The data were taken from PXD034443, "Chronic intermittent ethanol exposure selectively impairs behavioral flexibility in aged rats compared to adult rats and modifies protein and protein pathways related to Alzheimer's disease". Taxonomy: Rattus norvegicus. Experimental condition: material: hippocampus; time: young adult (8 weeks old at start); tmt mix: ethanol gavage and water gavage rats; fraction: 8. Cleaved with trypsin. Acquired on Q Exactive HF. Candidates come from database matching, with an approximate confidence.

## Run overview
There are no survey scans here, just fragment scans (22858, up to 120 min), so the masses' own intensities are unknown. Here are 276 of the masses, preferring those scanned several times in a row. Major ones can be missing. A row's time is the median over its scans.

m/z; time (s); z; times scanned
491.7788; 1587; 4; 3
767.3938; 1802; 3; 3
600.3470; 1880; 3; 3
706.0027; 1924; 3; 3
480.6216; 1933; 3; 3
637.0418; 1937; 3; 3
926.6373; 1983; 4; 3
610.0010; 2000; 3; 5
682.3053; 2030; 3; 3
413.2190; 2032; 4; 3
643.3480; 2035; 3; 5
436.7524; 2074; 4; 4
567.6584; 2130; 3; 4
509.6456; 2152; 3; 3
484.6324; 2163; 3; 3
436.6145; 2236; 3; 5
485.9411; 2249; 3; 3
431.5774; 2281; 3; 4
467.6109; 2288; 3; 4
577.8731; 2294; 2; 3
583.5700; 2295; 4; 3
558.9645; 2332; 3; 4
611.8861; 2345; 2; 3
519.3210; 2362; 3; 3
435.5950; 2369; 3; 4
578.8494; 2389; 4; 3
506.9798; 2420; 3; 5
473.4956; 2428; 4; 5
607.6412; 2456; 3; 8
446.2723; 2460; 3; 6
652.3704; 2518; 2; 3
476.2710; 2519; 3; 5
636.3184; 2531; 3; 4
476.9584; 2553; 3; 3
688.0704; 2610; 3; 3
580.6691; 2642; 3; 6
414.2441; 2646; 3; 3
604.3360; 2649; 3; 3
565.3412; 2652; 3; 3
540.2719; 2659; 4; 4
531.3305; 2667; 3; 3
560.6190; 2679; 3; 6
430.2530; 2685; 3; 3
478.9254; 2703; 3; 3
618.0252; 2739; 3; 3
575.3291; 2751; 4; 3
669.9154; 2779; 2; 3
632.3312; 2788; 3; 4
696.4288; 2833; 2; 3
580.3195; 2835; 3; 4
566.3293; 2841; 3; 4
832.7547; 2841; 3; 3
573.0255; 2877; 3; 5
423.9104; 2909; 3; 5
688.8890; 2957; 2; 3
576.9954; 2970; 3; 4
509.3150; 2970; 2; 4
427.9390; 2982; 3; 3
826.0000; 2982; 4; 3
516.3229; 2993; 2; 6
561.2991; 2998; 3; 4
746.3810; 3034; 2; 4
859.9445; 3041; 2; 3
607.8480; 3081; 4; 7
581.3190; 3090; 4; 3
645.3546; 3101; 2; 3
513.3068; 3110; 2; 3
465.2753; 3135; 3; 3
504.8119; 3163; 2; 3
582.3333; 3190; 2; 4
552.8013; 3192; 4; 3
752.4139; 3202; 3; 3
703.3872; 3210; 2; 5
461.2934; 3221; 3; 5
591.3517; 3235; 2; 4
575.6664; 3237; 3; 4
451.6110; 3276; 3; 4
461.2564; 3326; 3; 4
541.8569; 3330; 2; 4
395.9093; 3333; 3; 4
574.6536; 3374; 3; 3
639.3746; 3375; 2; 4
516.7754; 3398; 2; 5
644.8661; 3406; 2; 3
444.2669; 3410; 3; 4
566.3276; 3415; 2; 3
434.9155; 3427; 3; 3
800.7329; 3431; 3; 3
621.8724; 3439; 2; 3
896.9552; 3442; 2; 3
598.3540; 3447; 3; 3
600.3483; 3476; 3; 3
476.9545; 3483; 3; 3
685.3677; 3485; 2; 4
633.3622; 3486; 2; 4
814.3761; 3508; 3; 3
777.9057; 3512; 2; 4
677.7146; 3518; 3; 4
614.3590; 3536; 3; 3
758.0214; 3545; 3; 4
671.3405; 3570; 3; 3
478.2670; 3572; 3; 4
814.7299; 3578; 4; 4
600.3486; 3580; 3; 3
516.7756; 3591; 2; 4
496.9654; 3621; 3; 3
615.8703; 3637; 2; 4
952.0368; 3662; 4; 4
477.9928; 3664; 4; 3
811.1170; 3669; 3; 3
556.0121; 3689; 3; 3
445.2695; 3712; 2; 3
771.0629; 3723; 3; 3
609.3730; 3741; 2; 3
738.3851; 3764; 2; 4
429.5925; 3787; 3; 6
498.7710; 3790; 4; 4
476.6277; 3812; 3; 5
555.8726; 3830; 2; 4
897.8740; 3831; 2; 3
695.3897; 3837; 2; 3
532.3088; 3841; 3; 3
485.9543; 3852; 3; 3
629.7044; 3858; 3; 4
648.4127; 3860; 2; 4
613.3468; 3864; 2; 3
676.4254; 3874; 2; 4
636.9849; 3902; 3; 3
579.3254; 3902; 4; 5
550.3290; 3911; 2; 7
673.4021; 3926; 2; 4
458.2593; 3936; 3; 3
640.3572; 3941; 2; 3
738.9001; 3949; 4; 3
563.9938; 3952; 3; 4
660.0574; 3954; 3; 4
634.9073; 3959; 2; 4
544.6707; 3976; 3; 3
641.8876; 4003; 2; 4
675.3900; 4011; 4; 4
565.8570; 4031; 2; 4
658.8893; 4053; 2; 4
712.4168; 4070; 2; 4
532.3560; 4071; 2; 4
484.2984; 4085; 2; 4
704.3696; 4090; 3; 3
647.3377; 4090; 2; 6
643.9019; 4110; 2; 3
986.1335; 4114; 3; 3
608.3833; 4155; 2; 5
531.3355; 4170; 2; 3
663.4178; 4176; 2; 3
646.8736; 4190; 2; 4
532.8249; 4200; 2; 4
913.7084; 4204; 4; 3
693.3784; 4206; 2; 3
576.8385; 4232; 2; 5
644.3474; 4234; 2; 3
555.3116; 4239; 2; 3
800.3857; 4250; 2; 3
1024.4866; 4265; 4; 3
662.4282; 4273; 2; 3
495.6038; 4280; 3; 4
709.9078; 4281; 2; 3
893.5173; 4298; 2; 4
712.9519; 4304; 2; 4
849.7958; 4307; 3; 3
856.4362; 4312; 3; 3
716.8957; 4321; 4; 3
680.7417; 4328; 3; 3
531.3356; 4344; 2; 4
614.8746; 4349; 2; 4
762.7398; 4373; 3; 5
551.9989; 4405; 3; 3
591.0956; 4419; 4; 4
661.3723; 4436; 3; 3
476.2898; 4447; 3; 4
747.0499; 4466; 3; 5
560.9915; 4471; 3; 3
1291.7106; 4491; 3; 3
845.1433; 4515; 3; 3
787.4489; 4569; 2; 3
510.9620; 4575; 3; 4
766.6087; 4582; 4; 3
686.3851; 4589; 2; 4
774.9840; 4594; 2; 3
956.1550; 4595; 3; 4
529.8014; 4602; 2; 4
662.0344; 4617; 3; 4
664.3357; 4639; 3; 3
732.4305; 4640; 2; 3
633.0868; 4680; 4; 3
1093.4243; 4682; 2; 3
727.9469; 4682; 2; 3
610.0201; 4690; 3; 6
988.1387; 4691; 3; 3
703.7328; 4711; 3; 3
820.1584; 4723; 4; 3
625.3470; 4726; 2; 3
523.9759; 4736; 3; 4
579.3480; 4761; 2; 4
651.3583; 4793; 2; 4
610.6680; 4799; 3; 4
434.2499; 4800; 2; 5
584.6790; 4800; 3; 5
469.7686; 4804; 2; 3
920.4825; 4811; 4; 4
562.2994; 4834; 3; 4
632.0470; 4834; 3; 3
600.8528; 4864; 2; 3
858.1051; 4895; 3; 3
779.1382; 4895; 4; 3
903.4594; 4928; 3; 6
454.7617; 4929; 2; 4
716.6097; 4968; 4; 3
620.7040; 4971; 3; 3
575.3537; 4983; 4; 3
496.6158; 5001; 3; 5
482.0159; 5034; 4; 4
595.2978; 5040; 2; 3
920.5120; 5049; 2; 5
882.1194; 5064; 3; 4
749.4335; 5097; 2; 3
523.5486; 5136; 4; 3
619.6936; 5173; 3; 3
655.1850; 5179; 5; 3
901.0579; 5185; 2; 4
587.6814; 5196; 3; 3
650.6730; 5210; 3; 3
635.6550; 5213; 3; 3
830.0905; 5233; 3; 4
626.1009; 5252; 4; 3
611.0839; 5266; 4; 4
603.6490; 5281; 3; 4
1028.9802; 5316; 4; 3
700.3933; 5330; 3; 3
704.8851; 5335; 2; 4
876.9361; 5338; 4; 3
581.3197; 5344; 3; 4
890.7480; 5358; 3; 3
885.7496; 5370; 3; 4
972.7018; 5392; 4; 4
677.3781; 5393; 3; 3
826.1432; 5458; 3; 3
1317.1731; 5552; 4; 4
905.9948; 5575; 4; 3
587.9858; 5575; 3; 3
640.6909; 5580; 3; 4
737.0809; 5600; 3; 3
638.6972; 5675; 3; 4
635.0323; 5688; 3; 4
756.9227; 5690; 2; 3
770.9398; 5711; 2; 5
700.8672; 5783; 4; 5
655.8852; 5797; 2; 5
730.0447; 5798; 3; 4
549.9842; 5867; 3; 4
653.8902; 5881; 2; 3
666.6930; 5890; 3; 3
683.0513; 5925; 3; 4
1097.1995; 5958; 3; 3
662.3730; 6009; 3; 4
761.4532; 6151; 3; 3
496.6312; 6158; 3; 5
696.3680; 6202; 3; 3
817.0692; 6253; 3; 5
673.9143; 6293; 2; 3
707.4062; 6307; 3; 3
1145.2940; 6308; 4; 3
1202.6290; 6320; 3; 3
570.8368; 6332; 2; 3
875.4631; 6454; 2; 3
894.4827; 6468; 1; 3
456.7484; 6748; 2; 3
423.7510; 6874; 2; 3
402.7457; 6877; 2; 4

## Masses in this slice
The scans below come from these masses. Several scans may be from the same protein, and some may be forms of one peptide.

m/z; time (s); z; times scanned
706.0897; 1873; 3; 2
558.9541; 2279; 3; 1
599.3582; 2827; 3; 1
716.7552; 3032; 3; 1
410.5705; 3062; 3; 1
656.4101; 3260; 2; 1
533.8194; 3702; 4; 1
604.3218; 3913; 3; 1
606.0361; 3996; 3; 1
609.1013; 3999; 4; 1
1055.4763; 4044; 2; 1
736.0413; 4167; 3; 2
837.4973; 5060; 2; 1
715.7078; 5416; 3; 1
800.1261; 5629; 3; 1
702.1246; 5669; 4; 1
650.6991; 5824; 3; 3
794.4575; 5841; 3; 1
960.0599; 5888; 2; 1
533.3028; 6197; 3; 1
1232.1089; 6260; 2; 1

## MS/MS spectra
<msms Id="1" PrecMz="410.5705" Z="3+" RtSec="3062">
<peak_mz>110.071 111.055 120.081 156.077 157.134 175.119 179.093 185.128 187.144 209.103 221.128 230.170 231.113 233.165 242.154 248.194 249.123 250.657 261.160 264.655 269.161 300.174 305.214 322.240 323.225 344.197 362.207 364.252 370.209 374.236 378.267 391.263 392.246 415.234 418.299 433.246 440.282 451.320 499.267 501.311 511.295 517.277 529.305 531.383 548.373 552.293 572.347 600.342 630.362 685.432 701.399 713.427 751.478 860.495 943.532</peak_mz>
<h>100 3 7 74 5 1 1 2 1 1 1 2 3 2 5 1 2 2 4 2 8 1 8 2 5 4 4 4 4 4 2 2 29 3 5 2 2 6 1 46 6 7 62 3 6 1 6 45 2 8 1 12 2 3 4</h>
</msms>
Sequences that fit:
#1 (tmtpro)-SHAIFTIH: very strong
Fragment ions:
156.077  y1
269.161  y2
370.209  y3
517.277  y4
630.362  y5
701.399  y6
392.246  b1
529.305  b2
600.342  b3
713.427  b4
860.495  b5
499.267  y4-H2O
511.295  b2-H2O
943.532  b6-H2O
364.252  a1
501.311  a2
572.347  a3
685.432  a4
157.134  int(AI-CO)
185.128  int(AI)
209.103  int(HA)
221.128  int(FT-CO)
231.113  int(FT-H2O)
233.165  int(IF-CO)
249.123  int(FT)
261.160  int(IF)
344.197  int(IFT-H2O)
362.207  int(IFT)
433.246  int(AIFT)
110.071  immonium H
120.081  immonium F
305.214  tag ion

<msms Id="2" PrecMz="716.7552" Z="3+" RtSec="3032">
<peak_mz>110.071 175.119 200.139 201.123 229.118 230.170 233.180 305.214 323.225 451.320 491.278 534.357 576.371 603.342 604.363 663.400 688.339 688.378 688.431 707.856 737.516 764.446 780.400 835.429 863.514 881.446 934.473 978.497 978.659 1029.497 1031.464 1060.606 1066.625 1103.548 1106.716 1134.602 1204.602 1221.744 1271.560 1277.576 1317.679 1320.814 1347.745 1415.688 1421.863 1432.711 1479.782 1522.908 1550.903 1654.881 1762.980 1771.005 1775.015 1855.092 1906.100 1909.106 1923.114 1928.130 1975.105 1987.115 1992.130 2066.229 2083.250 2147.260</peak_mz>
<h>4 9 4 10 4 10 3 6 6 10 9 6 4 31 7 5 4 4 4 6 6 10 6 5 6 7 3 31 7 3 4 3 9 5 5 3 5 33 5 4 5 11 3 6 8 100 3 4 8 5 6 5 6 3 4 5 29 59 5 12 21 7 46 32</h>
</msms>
Sequences that fit:
#1 (tmtpro)-K(tmtpro)LQQDVTEM(ox)K(tmtpro): strong
Fragment ions:
451.320  y1
737.516  b1
978.659  b3
1106.716  b4
1221.744  b5
1320.814  b6
1421.863  b7
1550.903  b8
534.357  y2-CH4SO
663.400  y3-CH4SO
764.446  y4-CH4SO
863.514  y5-CH4SO
1347.745  y9-CH4SO
1522.908  a8
305.214  tag ion

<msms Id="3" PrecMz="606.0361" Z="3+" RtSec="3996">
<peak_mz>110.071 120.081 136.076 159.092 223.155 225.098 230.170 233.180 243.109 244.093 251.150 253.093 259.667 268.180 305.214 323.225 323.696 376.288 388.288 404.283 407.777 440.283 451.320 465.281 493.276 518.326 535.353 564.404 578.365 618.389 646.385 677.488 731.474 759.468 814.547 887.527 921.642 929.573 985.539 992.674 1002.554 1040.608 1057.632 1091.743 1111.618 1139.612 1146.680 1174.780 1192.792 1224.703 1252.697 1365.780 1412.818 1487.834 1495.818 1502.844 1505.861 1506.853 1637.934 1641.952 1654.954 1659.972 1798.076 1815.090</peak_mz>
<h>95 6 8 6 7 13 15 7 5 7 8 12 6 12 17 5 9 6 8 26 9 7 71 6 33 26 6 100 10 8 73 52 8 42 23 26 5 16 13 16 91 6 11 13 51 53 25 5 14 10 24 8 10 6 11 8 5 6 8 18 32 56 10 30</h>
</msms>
Sequences that fit:
#1 (tmtpro)-VNQIQDHLLK(tmtpro): very strong
Fragment ions:
451.320  y1
564.404  y2
677.488  y3
814.547  y4
407.777  y4++
929.573  y5
1057.632  y6
1412.818  y9
404.283  b1
518.326  b2
646.385  b3
759.468  b4
887.527  b5
1002.554  b6
1139.612  b7
1252.697  b8
1365.780  b9
1040.608  y6-NH3
376.288  a1
618.389  a3
731.474  a4
1111.618  a7
1224.703  a8
223.155  int(HL-CO)
225.098  int(DH-CO)
243.109  int(NQ)
244.093  int(QD)
251.150  int(HL)
253.093  int(DH)
110.071  immonium H
305.214  tag ion

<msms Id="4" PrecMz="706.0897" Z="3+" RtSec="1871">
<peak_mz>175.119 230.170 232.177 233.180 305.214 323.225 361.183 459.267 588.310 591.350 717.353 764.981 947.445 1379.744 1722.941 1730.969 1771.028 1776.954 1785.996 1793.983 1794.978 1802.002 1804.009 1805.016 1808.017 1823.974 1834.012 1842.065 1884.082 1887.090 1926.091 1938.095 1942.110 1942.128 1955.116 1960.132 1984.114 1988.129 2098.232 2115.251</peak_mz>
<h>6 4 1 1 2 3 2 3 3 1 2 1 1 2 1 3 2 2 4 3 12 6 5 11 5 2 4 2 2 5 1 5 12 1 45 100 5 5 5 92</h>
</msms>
Sequences that fit:
#1 (tmtpro)-K(tmtpro)K(tmtpro)TEEENAVR: strong
Fragment ions:
175.119  y1
459.267  y4
588.310  y5
717.353  y6
947.445  y8
1379.744  y9
764.981  b5++
1942.128  b9
305.214  tag ion

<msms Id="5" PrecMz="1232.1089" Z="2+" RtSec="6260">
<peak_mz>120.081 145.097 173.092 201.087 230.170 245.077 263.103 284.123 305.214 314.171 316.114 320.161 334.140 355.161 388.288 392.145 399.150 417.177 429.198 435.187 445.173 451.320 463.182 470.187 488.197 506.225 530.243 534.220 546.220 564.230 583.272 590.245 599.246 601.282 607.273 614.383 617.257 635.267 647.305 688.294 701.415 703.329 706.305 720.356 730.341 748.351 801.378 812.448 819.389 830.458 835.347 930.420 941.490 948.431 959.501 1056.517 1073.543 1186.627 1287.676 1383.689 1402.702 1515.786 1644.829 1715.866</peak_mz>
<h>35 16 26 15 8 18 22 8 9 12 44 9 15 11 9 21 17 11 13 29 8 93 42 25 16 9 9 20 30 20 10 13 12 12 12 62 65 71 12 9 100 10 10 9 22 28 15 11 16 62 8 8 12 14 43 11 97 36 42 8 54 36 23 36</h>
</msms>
Sequences that fit:
#1 TAFDEAIAELDTLNEESYK(tmtpro): very strong
Fragment ions:
451.320  y1
614.383  y2
701.415  y3
830.458  y4
959.501  y5
1073.543  y6
1186.627  y7
1287.676  y8
1402.702  y9
1515.786  y10
1644.829  y11
1715.866  y12
173.092  b2
320.161  b3
435.187  b4
564.230  b5
635.267  b6
748.351  b7
819.389  b8
948.431  b9
812.448  y4-H2O
941.490  y5-H2O
1056.517  y6-NH3
417.177  b4-H2O
546.220  b5-H2O
617.257  b6-H2O
730.341  b7-H2O
801.378  b8-H2O
930.420  b9-H2O
145.097  a2
607.273  a6
720.356  a7
201.087  int(EA)
245.077  int(DE)
263.103  int(FD)
314.171  int(EAI)
316.114  int(DEA)
334.140  int(AFD)
392.145  int(FDE)
429.198  int(DEAI)
463.182  int(AFDE)
120.081  immonium F
305.214  tag ion

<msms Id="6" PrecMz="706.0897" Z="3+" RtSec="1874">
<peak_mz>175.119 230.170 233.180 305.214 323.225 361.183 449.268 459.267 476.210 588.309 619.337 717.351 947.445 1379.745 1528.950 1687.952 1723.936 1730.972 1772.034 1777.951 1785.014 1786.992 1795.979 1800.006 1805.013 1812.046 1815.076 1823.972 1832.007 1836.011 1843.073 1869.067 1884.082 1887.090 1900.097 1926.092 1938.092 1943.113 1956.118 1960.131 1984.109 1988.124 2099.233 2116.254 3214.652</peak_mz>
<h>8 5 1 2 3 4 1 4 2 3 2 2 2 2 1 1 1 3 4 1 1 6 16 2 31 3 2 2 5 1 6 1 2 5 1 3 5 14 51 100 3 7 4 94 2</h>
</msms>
The same precursor as scan 4 and at about the same time. The peaks in common include scan 4's y1, y4, y5, y6, y8 and y9.
Sequences that fit:
#1 (tmtpro)-K(tmtpro)K(tmtpro)TEEENAVR: strong
Fragment ions:
175.119  y1
459.267  y4
588.309  y5
717.351  y6
947.445  y8
1379.745  y9
1528.950  b5
1772.034  b7
1843.073  b8
1815.076  a8
2116.254  precursor
305.214  tag ion

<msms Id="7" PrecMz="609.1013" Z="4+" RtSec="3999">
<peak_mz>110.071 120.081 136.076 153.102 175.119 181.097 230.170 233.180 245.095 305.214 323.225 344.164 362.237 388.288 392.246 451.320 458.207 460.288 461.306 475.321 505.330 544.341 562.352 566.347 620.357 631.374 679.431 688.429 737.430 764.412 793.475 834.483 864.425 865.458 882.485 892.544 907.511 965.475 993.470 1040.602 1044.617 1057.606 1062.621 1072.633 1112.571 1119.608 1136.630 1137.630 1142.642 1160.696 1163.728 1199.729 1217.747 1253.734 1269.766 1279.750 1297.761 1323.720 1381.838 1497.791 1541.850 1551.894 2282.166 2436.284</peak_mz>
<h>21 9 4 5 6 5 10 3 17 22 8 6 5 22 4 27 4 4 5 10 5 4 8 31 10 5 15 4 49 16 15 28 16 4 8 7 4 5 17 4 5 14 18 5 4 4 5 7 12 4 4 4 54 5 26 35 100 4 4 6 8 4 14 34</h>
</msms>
Sequences that fit:
#1 (tmtpro)-GLSSDTK(tmtpro)PM(ox)VNLDK(tmtpro): very strong
Fragment ions:
451.320  y1
566.347  y2
679.431  y3
793.475  y4
892.544  y5
1136.630  y7
362.237  b1
475.321  b2
562.352  b3
764.412  b5
865.458  b6
1297.761  b7
1541.850  b9
1072.633  y7-CH4SO
1119.608  y7-NH3
1551.894  y8-NH3
544.341  b3-H2O
631.374  b4-H2O
1279.750  b7-H2O
1269.766  a7
344.164  int(PM(ox)V)
458.207  int(PM(ox)VN)
305.214  tag ion
1137.630  y7 13C

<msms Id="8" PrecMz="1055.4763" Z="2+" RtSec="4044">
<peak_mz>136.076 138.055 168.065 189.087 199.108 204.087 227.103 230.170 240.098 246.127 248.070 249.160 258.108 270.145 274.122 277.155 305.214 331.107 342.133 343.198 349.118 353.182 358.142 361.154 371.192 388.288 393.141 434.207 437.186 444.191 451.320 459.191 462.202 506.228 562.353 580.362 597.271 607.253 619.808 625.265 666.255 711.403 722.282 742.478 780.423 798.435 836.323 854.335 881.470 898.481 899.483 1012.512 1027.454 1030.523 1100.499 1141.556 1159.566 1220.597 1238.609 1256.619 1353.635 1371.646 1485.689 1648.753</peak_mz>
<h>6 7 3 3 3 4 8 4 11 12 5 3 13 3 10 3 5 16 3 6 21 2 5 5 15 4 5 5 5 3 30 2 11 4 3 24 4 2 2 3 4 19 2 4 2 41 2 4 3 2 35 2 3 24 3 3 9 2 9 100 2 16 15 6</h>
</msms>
Sequences that fit:
#1 TSC(cam)LYNDPEMTSMEK(tmtpro): very strong
Fragment ions:
451.320  y1
580.362  y2
711.403  y3
798.435  y4
899.483  y5
1030.523  y6
1159.566  y7
1256.619  y8
1371.646  y9
1485.689  y10
1648.753  y11
189.087  b2
349.118  b3
462.202  b4
625.265  b5
854.335  b7
562.353  y2-H2O
780.423  y4-H2O
881.470  y5-H2O
1012.512  y6-H2O
1141.556  y7-H2O
1238.609  y8-H2O
619.808  y8-H2O++
1353.635  y9-H2O
331.107  b3-H2O
444.191  b4-H2O
607.253  b5-H2O
722.282  b6-NH3
836.323  b7-H2O
434.207  a4
597.271  a5
199.108  int(PE-CO)
227.103  int(PE)
246.127  int(C(cam)L-CO)
248.070  int(SC(cam))
249.160  int(LY-CO)
274.122  int(C(cam)L)
277.155  int(LY)
358.142  int(PEM)
361.154  int(SC(cam)L)
393.141  int(YND)
437.186  int(C(cam)LY)
459.191  int(PEMT)
506.228  int(LYND)
136.076  immonium Y
305.214  tag ion

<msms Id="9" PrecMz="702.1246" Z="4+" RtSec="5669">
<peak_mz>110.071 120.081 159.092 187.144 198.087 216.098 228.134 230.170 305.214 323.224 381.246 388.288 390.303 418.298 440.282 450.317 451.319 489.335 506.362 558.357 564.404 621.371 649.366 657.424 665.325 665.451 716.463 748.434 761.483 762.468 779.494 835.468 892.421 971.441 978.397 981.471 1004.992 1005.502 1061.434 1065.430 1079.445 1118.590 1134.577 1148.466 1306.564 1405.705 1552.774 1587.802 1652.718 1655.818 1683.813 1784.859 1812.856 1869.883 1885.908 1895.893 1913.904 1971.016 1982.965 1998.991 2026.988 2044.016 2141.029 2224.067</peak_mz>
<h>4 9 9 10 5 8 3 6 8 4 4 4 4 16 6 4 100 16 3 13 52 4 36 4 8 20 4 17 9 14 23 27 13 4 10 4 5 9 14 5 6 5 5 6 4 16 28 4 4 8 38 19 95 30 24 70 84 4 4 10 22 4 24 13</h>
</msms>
Sequences that fit:
#1 (tmtpro)-IAC(cam)VSPSDRDFMETLNTLK(tmtpro): very strong
Fragment ions:
451.319  y1
564.404  y2
665.451  y3
779.494  y4
1971.016  y14
418.298  b1
489.335  b2
649.366  b3
748.434  b4
835.468  b5
1134.577  b8
1405.705  b10
1552.774  b11
1683.813  b12
1812.856  b13
1913.904  b14
2026.988  b15
2141.029  b16
761.483  y4-H2O
762.468  y4-NH3
381.246  y4-H2O++
1895.893  b14-H2O
1004.992  b15-H2O++
2224.067  b17-H2O
390.303  a1
621.371  a3
1655.818  a12
1784.859  a13
1885.908  a14
1998.991  a15
198.087  int(NT-H2O)
216.098  int(NT)
228.134  int(LN)
120.081  immonium F
305.214  tag ion
1005.502  b15-H2O++ 13C

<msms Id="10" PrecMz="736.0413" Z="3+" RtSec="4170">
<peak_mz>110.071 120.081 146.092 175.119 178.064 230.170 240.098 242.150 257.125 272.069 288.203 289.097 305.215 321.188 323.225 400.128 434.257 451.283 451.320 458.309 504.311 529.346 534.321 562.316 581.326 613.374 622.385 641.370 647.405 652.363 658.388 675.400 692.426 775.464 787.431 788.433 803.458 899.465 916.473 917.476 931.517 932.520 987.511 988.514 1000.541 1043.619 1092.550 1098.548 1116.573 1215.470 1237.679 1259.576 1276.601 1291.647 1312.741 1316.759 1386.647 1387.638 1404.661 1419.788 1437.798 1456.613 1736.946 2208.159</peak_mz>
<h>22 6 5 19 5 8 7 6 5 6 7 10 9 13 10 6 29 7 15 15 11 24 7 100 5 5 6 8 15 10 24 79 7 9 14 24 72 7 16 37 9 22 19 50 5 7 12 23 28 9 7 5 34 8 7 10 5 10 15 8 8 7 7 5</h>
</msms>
Sequences that fit:
#1 (tmtpro)-EQLQQC(cam)QAEEEAGLLR: very strong
Fragment ions:
175.119  y1
288.203  y2
458.309  y4
529.346  y5
658.388  y6
787.431  y7
916.473  y8
987.511  y9
434.257  b1
562.316  b2
675.400  b3
803.458  b4
931.517  b5
321.188  y6-NH3++
1098.548  y10-NH3
534.321  a2
647.405  a3
775.464  a4
242.150  int(QL)
257.125  int(QQ)
289.097  int(QC(cam))
305.215  tag ion

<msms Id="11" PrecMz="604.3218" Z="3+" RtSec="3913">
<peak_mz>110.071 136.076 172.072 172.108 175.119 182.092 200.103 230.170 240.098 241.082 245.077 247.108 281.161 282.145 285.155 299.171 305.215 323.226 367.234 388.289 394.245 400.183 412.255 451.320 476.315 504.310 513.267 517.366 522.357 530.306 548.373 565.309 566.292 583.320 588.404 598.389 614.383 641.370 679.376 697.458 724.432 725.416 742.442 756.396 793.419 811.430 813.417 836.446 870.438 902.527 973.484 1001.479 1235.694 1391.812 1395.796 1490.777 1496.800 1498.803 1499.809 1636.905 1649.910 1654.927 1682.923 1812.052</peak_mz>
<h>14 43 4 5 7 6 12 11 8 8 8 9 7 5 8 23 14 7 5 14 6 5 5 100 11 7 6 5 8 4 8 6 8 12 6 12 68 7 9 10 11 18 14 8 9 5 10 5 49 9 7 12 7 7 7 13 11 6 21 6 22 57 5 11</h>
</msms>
Sequences that fit:
#1 QAVIGNLDEEQYK(tmtpro): very strong
Fragment ions:
451.320  y1
614.383  y2
742.442  y3
200.103  b2
299.171  b3
412.255  b4
583.320  b6
811.430  b8
724.432  y3-H2O
725.416  y3-NH3
182.092  b2-H2O
281.161  b3-H2O
282.145  b3-NH3
394.245  b4-H2O
565.309  b6-H2O
566.292  b6-NH3
679.376  b7-NH3
793.419  b8-H2O
172.108  a2
172.072  int(GN)
245.077  int(DE)
285.155  int(IGN)
400.183  int(GNLD)
136.076  immonium Y
305.215  tag ion

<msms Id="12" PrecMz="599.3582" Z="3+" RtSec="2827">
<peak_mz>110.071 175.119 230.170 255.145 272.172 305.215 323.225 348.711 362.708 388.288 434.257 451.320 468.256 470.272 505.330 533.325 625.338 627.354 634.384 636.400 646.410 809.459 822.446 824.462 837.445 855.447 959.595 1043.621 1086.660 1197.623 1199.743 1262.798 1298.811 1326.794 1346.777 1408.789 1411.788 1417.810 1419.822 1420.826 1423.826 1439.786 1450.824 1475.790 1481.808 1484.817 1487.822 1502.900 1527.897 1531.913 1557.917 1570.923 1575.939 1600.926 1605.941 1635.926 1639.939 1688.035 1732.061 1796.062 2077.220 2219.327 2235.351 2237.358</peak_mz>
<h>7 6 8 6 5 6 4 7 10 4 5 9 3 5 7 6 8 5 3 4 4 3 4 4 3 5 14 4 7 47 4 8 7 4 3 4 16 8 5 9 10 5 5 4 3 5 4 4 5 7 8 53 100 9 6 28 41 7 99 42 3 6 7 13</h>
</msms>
Sequences that fit:
#1 (tmtpro)-EVITM(ox)K(tmtpro)PTPR: strong
Fragment ions:
175.119  y1
272.172  y2
470.272  y4
434.257  b1
533.325  b2
646.410  b3
1326.794  b6
255.145  y2-NH3
1086.660  y7-CH4SO
1199.743  y8-CH4SO
1298.811  y9-CH4SO
1262.798  b6-CH4SO
505.330  a2
1796.062  precursor
305.215  tag ion

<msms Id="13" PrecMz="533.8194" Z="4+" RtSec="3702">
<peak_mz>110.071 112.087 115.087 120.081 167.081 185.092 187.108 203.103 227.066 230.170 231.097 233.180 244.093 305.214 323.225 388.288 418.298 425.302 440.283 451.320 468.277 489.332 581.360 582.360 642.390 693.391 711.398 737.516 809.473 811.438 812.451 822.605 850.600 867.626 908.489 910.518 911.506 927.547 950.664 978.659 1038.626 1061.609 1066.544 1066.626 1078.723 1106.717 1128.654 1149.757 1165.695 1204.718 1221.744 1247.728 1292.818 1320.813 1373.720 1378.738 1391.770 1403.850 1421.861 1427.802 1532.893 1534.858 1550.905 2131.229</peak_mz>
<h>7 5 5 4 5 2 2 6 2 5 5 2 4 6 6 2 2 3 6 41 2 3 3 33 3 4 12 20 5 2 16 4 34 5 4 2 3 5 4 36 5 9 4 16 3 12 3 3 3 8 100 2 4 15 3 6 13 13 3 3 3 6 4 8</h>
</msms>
Relative to scan 2, this peptide measures about 16.00 Da lighter. Recurring here: scan 2's b1, b3, b4, b5, b6, b7, b8 and y1.
Sequences that fit:
#1 (tmtpro)-K(tmtpro)LQQDVTEMK(tmtpro): very strong
Fragment ions:
451.320  y1
582.360  y2
711.398  y3
812.451  y4
737.516  b1
850.600  b2
978.659  b3
1106.717  b4
1221.744  b5
1320.813  b6
1421.861  b7
1550.905  b8
693.391  y3-H2O
1204.718  b5-NH3
1403.850  b7-H2O
1532.893  b8-H2O
822.605  a2
950.664  a3
1078.723  a4
1292.818  a6
1066.626  precursor++
203.103  int(TE-CO)
231.097  int(TE)
244.093  int(QD)
305.214  tag ion

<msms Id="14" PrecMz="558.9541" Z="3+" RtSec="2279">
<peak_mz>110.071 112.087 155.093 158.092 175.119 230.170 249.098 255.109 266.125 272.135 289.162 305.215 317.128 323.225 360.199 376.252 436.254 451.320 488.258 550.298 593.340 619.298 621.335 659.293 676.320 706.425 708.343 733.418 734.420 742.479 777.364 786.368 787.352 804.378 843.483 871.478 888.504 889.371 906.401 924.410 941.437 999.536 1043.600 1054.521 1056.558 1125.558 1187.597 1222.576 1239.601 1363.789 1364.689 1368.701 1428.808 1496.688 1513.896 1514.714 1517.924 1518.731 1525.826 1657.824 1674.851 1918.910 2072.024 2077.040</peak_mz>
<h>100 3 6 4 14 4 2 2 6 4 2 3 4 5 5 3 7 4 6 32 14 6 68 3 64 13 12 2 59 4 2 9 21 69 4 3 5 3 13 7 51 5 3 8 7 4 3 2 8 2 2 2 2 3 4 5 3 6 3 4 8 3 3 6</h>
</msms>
Sequences that fit:
#1 (tmtpro)-MNALHQGMQANR: very strong
Fragment ions:
175.119  y1
289.162  y2
360.199  y3
488.258  y4
619.298  y5
676.320  y6
804.378  y7
941.437  y8
1054.521  y9
1125.558  y10
1239.601  y11
436.254  b1
550.298  b2
621.335  b3
734.420  b4
871.478  b5
999.536  b6
1056.558  b7
1187.597  b8
158.092  y1-NH3
272.135  y2-NH3
659.293  y6-NH3
787.352  y7-NH3
924.410  y8-NH3
1222.576  y11-NH3
593.340  a3
706.425  a4
843.483  a5
1674.851  precursor
266.125  int(HQ)
317.128  int(QGM)
110.071  immonium H
112.087  immonium R-NH3
305.215  tag ion

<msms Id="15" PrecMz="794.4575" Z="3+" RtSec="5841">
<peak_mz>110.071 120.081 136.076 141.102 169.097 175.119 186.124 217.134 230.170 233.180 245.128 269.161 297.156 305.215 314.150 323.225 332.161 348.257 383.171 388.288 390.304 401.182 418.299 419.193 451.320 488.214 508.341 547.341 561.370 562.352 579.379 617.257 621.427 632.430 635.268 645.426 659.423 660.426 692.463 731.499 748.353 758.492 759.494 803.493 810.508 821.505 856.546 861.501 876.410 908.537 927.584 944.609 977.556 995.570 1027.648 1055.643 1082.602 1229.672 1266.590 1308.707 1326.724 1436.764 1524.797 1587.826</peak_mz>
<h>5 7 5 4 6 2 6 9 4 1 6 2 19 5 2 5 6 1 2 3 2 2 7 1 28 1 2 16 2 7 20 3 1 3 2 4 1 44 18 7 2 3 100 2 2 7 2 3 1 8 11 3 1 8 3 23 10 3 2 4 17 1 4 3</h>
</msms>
Sequences that fit:
#1 (tmtpro)-LELVPAQPFSSSELQK(tmtpro): very strong
Fragment ions:
451.320  y1
579.379  y2
692.463  y3
821.505  y4
908.537  y5
995.570  y6
1082.602  y7
1229.672  y8
1326.724  y9
418.299  b1
547.341  b2
660.426  b3
759.494  b4
856.546  b5
927.584  b6
1055.643  b7
561.370  y2-H2O
562.352  y2-NH3
803.493  y4-H2O
977.556  y6-H2O
1308.707  y9-H2O
1436.764  y10-H2O
390.304  a1
632.430  a3
731.499  a4
1027.648  a7
141.102  int(PA-CO)
169.097  int(PA)
217.134  int(PF-CO)
245.128  int(PF)
297.156  int(PAQ)
314.150  int(PFS-H2O)
332.161  int(PFS)
419.193  int(PFSS)
635.268  int(PFSSSE)
120.081  immonium F
305.215  tag ion

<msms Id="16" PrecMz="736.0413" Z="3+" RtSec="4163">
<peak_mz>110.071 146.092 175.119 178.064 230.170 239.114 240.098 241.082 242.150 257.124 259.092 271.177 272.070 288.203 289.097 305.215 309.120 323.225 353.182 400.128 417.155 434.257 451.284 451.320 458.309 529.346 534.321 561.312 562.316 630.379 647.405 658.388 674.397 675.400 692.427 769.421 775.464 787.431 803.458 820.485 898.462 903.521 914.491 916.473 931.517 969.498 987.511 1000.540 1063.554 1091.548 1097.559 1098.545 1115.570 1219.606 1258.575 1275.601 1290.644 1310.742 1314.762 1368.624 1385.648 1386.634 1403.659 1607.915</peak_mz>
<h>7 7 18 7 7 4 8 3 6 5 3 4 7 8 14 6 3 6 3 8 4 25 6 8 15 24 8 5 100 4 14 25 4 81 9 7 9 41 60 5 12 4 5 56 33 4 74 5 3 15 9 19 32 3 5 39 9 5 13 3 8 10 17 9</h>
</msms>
Same precursor as scan 10 and at about the same time. Recurring here: scan 10's y1, y2, y4, y5, y6, y7, y8 and y9.
Sequences that fit:
#1 (tmtpro)-EQLQQC(cam)QAEEEAGLLR: very strong
Fragment ions:
175.119  y1
288.203  y2
458.309  y4
529.346  y5
658.388  y6
787.431  y7
916.473  y8
987.511  y9
1115.570  y10
1275.601  y11
1403.659  y12
434.257  b1
562.316  b2
675.400  b3
803.458  b4
931.517  b5
1091.548  b6
1219.606  b7
1290.644  b8
271.177  y2-NH3
769.421  y7-H2O
898.462  y8-H2O
969.498  y9-H2O
1097.559  y10-H2O
1098.545  y10-NH3
1258.575  y11-NH3
1385.648  y12-H2O
1386.634  y12-NH3
914.491  b5-NH3
534.321  a2
647.405  a3
775.464  a4
903.521  a5
1063.554  a6
241.082  int(EE-H2O)
242.150  int(QL)
257.124  int(QQ)
259.092  int(EE)
289.097  int(QC(cam))
417.155  int(QQC(cam))
305.215  tag ion

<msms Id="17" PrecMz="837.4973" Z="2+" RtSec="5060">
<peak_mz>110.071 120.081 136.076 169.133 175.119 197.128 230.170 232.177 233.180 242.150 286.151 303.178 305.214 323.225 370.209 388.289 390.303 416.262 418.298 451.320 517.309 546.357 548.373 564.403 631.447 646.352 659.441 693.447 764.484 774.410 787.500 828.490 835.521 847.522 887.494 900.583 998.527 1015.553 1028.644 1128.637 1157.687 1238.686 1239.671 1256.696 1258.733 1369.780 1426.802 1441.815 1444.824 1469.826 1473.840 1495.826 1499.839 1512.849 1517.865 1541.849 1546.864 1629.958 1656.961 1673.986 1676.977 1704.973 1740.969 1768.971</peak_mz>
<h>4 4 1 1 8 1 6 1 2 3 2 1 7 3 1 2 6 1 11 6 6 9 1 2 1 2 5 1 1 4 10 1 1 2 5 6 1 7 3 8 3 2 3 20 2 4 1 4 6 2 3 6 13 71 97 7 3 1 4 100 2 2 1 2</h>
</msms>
Sequences that fit:
#1 (tmtpro)-IQLQIQETLQR: very strong
Fragment ions:
175.119  y1
303.178  y2
416.262  y3
517.309  y4
646.352  y5
774.410  y6
887.494  y7
1015.553  y8
1128.637  y9
1256.696  y10
418.298  b1
546.357  b2
659.441  b3
787.500  b4
900.583  b5
1028.644  b6
1157.687  b7
1258.733  b8
286.151  y2-NH3
998.527  y8-NH3
1238.686  y10-H2O
1239.671  y10-NH3
390.303  a1
631.447  a3
828.490  precursor-H2O++
1673.986  precursor
370.209  int(QLQ)
305.214  tag ion

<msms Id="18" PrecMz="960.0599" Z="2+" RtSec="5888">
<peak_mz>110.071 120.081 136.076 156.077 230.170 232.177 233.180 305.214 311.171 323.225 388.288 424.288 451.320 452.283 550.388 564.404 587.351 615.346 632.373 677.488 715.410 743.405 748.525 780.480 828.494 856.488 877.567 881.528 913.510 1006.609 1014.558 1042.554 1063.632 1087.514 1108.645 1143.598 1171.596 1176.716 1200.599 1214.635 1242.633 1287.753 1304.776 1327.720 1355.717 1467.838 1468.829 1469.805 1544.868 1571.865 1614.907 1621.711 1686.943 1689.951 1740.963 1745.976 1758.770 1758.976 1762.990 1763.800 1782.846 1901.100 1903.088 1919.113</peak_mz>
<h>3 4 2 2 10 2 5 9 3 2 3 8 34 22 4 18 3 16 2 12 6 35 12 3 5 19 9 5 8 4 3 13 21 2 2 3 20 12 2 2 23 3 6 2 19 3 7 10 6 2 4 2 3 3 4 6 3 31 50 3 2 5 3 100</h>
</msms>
Sequences that fit:
#1 (tmtpro)-FYQLGEEALLK(tmtpro): very strong
Fragment ions:
451.320  y1
564.404  y2
677.488  y3
748.525  y4
877.567  y5
1006.609  y6
1063.632  y7
1176.716  y8
1304.776  y9
1467.838  y10
452.283  b1
615.346  b2
743.405  b3
856.488  b4
913.510  b5
1042.554  b6
1171.596  b7
1242.633  b8
1355.717  b9
1287.753  y9-NH3
424.288  a1
587.351  a2
715.410  a3
828.494  a4
1014.558  a6
1143.598  a7
1214.635  a8
1327.720  a9
1919.113  precursor
120.081  immonium F
136.076  immonium Y
305.214  tag ion

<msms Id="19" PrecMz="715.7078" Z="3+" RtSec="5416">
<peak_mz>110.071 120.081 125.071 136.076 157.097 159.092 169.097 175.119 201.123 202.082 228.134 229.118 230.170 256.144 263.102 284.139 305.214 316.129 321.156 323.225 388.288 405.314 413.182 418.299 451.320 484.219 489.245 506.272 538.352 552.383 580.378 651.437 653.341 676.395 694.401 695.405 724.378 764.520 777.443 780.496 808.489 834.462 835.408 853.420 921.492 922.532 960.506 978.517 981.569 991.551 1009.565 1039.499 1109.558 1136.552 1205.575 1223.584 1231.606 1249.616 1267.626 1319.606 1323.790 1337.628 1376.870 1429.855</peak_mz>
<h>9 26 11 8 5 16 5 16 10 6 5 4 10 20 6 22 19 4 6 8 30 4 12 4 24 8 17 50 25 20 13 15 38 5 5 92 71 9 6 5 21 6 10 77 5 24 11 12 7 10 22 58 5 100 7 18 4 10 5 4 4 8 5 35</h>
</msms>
Sequences that fit:
#1 K(tmtpro)FDLNSPWEAFPAYR: very strong
Fragment ions:
175.119  y1
506.272  y4
653.341  y5
724.378  y6
853.420  y7
1039.499  y8
1136.552  y9
1223.584  y10
1337.628  y11
580.378  b2
695.405  b3
808.489  b4
922.532  b5
1009.565  b6
321.156  y2-NH3
489.245  y4-NH3
835.408  y7-H2O
1205.575  y10-H2O
1319.606  y11-H2O
991.551  b6-H2O
405.314  a1
552.383  a2
780.496  a4
981.569  a6
169.097  int(PA)
201.123  int(DL-CO)
202.082  int(NS)
228.134  int(LN)
229.118  int(DL)
256.144  int(PW-CO)
263.102  int(FD)
284.139  int(PW)
316.129  int(WE)
413.182  int(PWE)
484.219  int(PWEA)
120.081  immonium F
136.076  immonium Y
159.092  immonium W
305.214  tag ion

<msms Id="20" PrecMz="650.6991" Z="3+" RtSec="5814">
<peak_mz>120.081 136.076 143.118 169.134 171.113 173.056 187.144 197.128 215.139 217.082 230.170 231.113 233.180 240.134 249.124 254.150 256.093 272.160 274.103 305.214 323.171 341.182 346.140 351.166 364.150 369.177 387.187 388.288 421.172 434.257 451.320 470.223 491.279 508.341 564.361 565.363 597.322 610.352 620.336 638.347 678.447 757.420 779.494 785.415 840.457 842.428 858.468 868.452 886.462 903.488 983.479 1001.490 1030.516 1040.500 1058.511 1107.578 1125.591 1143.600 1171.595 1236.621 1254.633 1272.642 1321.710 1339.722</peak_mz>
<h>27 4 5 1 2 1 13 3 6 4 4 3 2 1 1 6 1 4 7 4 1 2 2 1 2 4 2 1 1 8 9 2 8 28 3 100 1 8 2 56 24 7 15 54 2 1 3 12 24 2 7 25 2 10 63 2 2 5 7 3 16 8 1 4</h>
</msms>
Sequences that fit:
#1 (tmtpro)-EGFFTN(deam)GLTLGGK(tmtpro): very strong
Fragment ions:
451.320  y1
508.341  y2
565.363  y3
678.447  y4
779.494  y5
434.257  b1
491.279  b2
638.347  b3
785.415  b4
886.462  b5
1001.490  b6
1058.511  b7
1171.595  b8
1272.642  b9
620.336  b3-H2O
868.452  b5-H2O
983.479  b6-H2O
1040.500  b7-H2O
1254.633  b9-H2O
610.352  a3
757.420  a4
858.468  a5
1030.516  a7
1143.600  a8
143.118  int(GL-CO)
171.113  int(GL)
173.056  int(N(deam)G)
187.144  int(LT-CO)
197.128  int(LT-H2O)
215.139  int(LT)
217.082  int(TN(deam))
231.113  int(FT-H2O)
249.124  int(FT)
254.150  int(GLT-H2O)
256.093  int(TN(deam)G-H2O)
272.160  int(GLT)
274.103  int(TN(deam)G)
346.140  int(FTN(deam)-H2O)
364.150  int(FTN(deam))
387.187  int(TN(deam)GL)
421.172  int(FTN(deam)G)
120.081  immonium F
305.214  tag ion

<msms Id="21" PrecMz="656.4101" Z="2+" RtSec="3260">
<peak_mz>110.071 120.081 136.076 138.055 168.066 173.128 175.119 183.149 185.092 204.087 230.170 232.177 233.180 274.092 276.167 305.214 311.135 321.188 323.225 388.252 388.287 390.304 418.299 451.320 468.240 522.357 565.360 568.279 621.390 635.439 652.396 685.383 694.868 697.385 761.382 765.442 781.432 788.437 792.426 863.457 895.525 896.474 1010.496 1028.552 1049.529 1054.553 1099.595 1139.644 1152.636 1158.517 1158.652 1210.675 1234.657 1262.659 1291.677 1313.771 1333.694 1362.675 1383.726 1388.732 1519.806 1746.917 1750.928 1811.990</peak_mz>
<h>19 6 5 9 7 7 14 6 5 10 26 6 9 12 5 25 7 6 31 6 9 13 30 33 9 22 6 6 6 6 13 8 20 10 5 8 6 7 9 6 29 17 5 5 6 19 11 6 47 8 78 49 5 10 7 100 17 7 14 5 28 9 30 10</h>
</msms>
Sequences that fit:
#1 (tmtpro)-LLSDGAK(tmtpro): weak
Fragment ions:
451.320  y1
522.357  y2
781.432  y5
418.299  b1
390.304  a1
305.214  tag ion

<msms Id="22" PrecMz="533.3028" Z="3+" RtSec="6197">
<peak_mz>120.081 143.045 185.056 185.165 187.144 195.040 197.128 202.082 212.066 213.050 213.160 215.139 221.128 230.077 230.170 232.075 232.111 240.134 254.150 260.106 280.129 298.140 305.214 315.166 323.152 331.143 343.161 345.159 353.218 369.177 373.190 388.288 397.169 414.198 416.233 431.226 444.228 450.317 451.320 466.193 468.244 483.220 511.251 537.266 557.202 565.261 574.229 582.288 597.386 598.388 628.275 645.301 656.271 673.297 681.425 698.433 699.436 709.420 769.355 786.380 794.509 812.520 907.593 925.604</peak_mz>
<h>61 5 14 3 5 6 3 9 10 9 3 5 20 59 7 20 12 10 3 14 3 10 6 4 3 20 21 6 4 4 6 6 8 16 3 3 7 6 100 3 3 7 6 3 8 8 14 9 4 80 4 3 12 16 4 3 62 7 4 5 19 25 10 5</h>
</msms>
Sequences that fit:
#1 DNIAC(cam)VILTFK(tmtpro): very strong
Fragment ions:
451.320  y1
598.388  y2
699.436  y3
812.520  y4
925.604  y5
230.077  b2
343.161  b3
414.198  b4
574.229  b5
673.297  b6
786.380  b7
681.425  y3-H2O
794.509  y4-H2O
907.593  y5-H2O
212.066  b2-H2O
213.050  b2-NH3
397.169  b4-NH3
557.202  b5-NH3
656.271  b6-NH3
769.355  b7-NH3
202.082  a2
315.166  a3
645.301  a6
185.165  int(VI-CO)
187.144  int(LT-CO)
197.128  int(LT-H2O)
213.160  int(VI)
215.139  int(LT)
232.075  int(AC(cam))
232.111  int(C(cam)V-CO)
260.106  int(C(cam)V)
331.143  int(AC(cam)V)
345.159  int(IAC(cam))
373.190  int(C(cam)VI)
444.228  int(IAC(cam)V)
120.081  immonium F
305.214  tag ion

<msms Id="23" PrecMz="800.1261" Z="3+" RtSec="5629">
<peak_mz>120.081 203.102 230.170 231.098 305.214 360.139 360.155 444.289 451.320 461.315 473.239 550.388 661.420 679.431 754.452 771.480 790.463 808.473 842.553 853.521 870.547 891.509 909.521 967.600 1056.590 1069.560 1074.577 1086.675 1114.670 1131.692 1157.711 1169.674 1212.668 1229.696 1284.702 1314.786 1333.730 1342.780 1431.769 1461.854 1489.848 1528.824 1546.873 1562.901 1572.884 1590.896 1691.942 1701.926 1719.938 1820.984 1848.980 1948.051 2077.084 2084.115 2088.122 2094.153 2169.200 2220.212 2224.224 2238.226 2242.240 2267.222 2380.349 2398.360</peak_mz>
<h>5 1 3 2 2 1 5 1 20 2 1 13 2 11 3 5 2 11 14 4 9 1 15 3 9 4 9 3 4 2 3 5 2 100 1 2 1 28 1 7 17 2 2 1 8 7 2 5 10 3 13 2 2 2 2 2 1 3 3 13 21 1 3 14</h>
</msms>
Sequences that fit:
#1 (tmtpro)-RPVNVPFDIFTEEVK(tmtpro): very strong
Fragment ions:
451.320  y1
550.388  y2
679.431  y3
808.473  y4
909.521  y5
1056.590  y6
1169.674  y7
1284.702  y8
1431.769  y9
1528.824  y10
461.315  b1
771.480  b4
870.547  b5
967.600  b6
1114.670  b7
1229.696  b8
1342.780  b9
1489.848  b10
1590.896  b11
1719.938  b12
1848.980  b13
1948.051  b14
661.420  y3-H2O
790.463  y4-H2O
891.509  y5-H2O
754.452  b4-NH3
853.521  b5-NH3
1212.668  b8-NH3
1572.884  b11-H2O
1701.926  b12-H2O
842.553  a5
1086.675  a7
1314.786  a9
1461.854  a10
1562.901  a11
1691.942  a12
1820.984  a13
2398.360  precursor
203.102  int(TE-CO)
231.098  int(TE)
360.139  int(TEE)
360.155  int(PFD)
473.239  int(PFDI)
120.081  immonium F
305.214  tag ion

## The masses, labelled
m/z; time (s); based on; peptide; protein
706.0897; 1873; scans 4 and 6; (tmtpro)-K(tmtpro)K(tmtpro)TEEENAVR; Map9
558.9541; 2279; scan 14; (tmtpro)-MNALHQGMQANR; G6pdx
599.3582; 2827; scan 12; (tmtpro)-EVITM(ox)K(tmtpro)PTPR; Map9
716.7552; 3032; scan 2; (tmtpro)-K(tmtpro)LQQDVTEM(ox)K(tmtpro); Kif21a
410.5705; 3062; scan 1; (tmtpro)-SHAIFTIH; Kif21a
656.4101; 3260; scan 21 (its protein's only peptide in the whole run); (tmtpro)-LLSDGAK(tmtpro) (only a guess); Abca9, if the peptide is right (rests on one peptide)
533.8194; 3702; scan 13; (tmtpro)-K(tmtpro)LQQDVTEMK(tmtpro); Kif21a
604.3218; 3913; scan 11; QAVIGNLDEEQYK(tmtpro); SBF1/SBF2 domain-containing protein (A6IZL7)
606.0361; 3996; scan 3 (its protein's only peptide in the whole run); (tmtpro)-VNQIQDHLLK(tmtpro); Tbc1d5 (rests on one peptide)
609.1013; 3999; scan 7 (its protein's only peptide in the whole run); (tmtpro)-GLSSDTK(tmtpro)PM(ox)VNLDK(tmtpro); Sarnp (rests on one peptide)
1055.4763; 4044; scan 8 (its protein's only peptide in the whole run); TSC(cam)LYNDPEMTSMEK(tmtpro); Prune2 (rests on one peptide)
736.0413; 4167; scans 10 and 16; (tmtpro)-EQLQQC(cam)QAEEEAGLLR; Taok2
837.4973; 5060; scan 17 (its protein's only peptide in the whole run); (tmtpro)-IQLQIQETLQR; Nup155 (rests on one peptide)
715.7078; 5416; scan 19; K(tmtpro)FDLNSPWEAFPAYR; Ndufs3
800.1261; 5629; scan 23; (tmtpro)-RPVNVPFDIFTEEVK(tmtpro); Kcna4
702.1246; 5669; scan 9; (tmtpro)-IAC(cam)VSPSDRDFMETLNTLK(tmtpro); Kif21a
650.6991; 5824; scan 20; (tmtpro)-EGFFTN(deam)GLTLGGK(tmtpro); Pfn2
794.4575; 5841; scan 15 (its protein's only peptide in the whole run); (tmtpro)-LELVPAQPFSSSELQK(tmtpro); Plekhg1 (rests on one peptide)
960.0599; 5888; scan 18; (tmtpro)-FYQLGEEALLK(tmtpro); Kcna4
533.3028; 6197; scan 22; DNIAC(cam)VILTFK(tmtpro); G6pdx
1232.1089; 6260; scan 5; TAFDEAIAELDTLNEESYK(tmtpro); Ywhab

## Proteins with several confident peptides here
- Scans 1, 2, 9 and 13: 3 peptides of Kinesin-like protein KIF21A (Kif21a, D3ZCG2). These scans cover residues 226-233, 345-363 and 760-769 of its 1672 residues.
- Scans 4, 6 and 12: 2 peptides of Microtubule-associated protein 9 (Map9, D3ZAG3). These scans cover residues 142-151 and 498-507 of its 646 residues.
- Scans 14 and 22: 2 peptides of Glucose-6-phosphate 1-dehydrogenase (G6pdx, P05370). These scans cover residues 125-136 and 228-238 of its 515 residues.
- Scans 18 and 23: 2 peptides of Potassium voltage-gated channel subfamily A member 4 (Kcna4, P15385). These scans cover residues 245-270 of its 655 residues.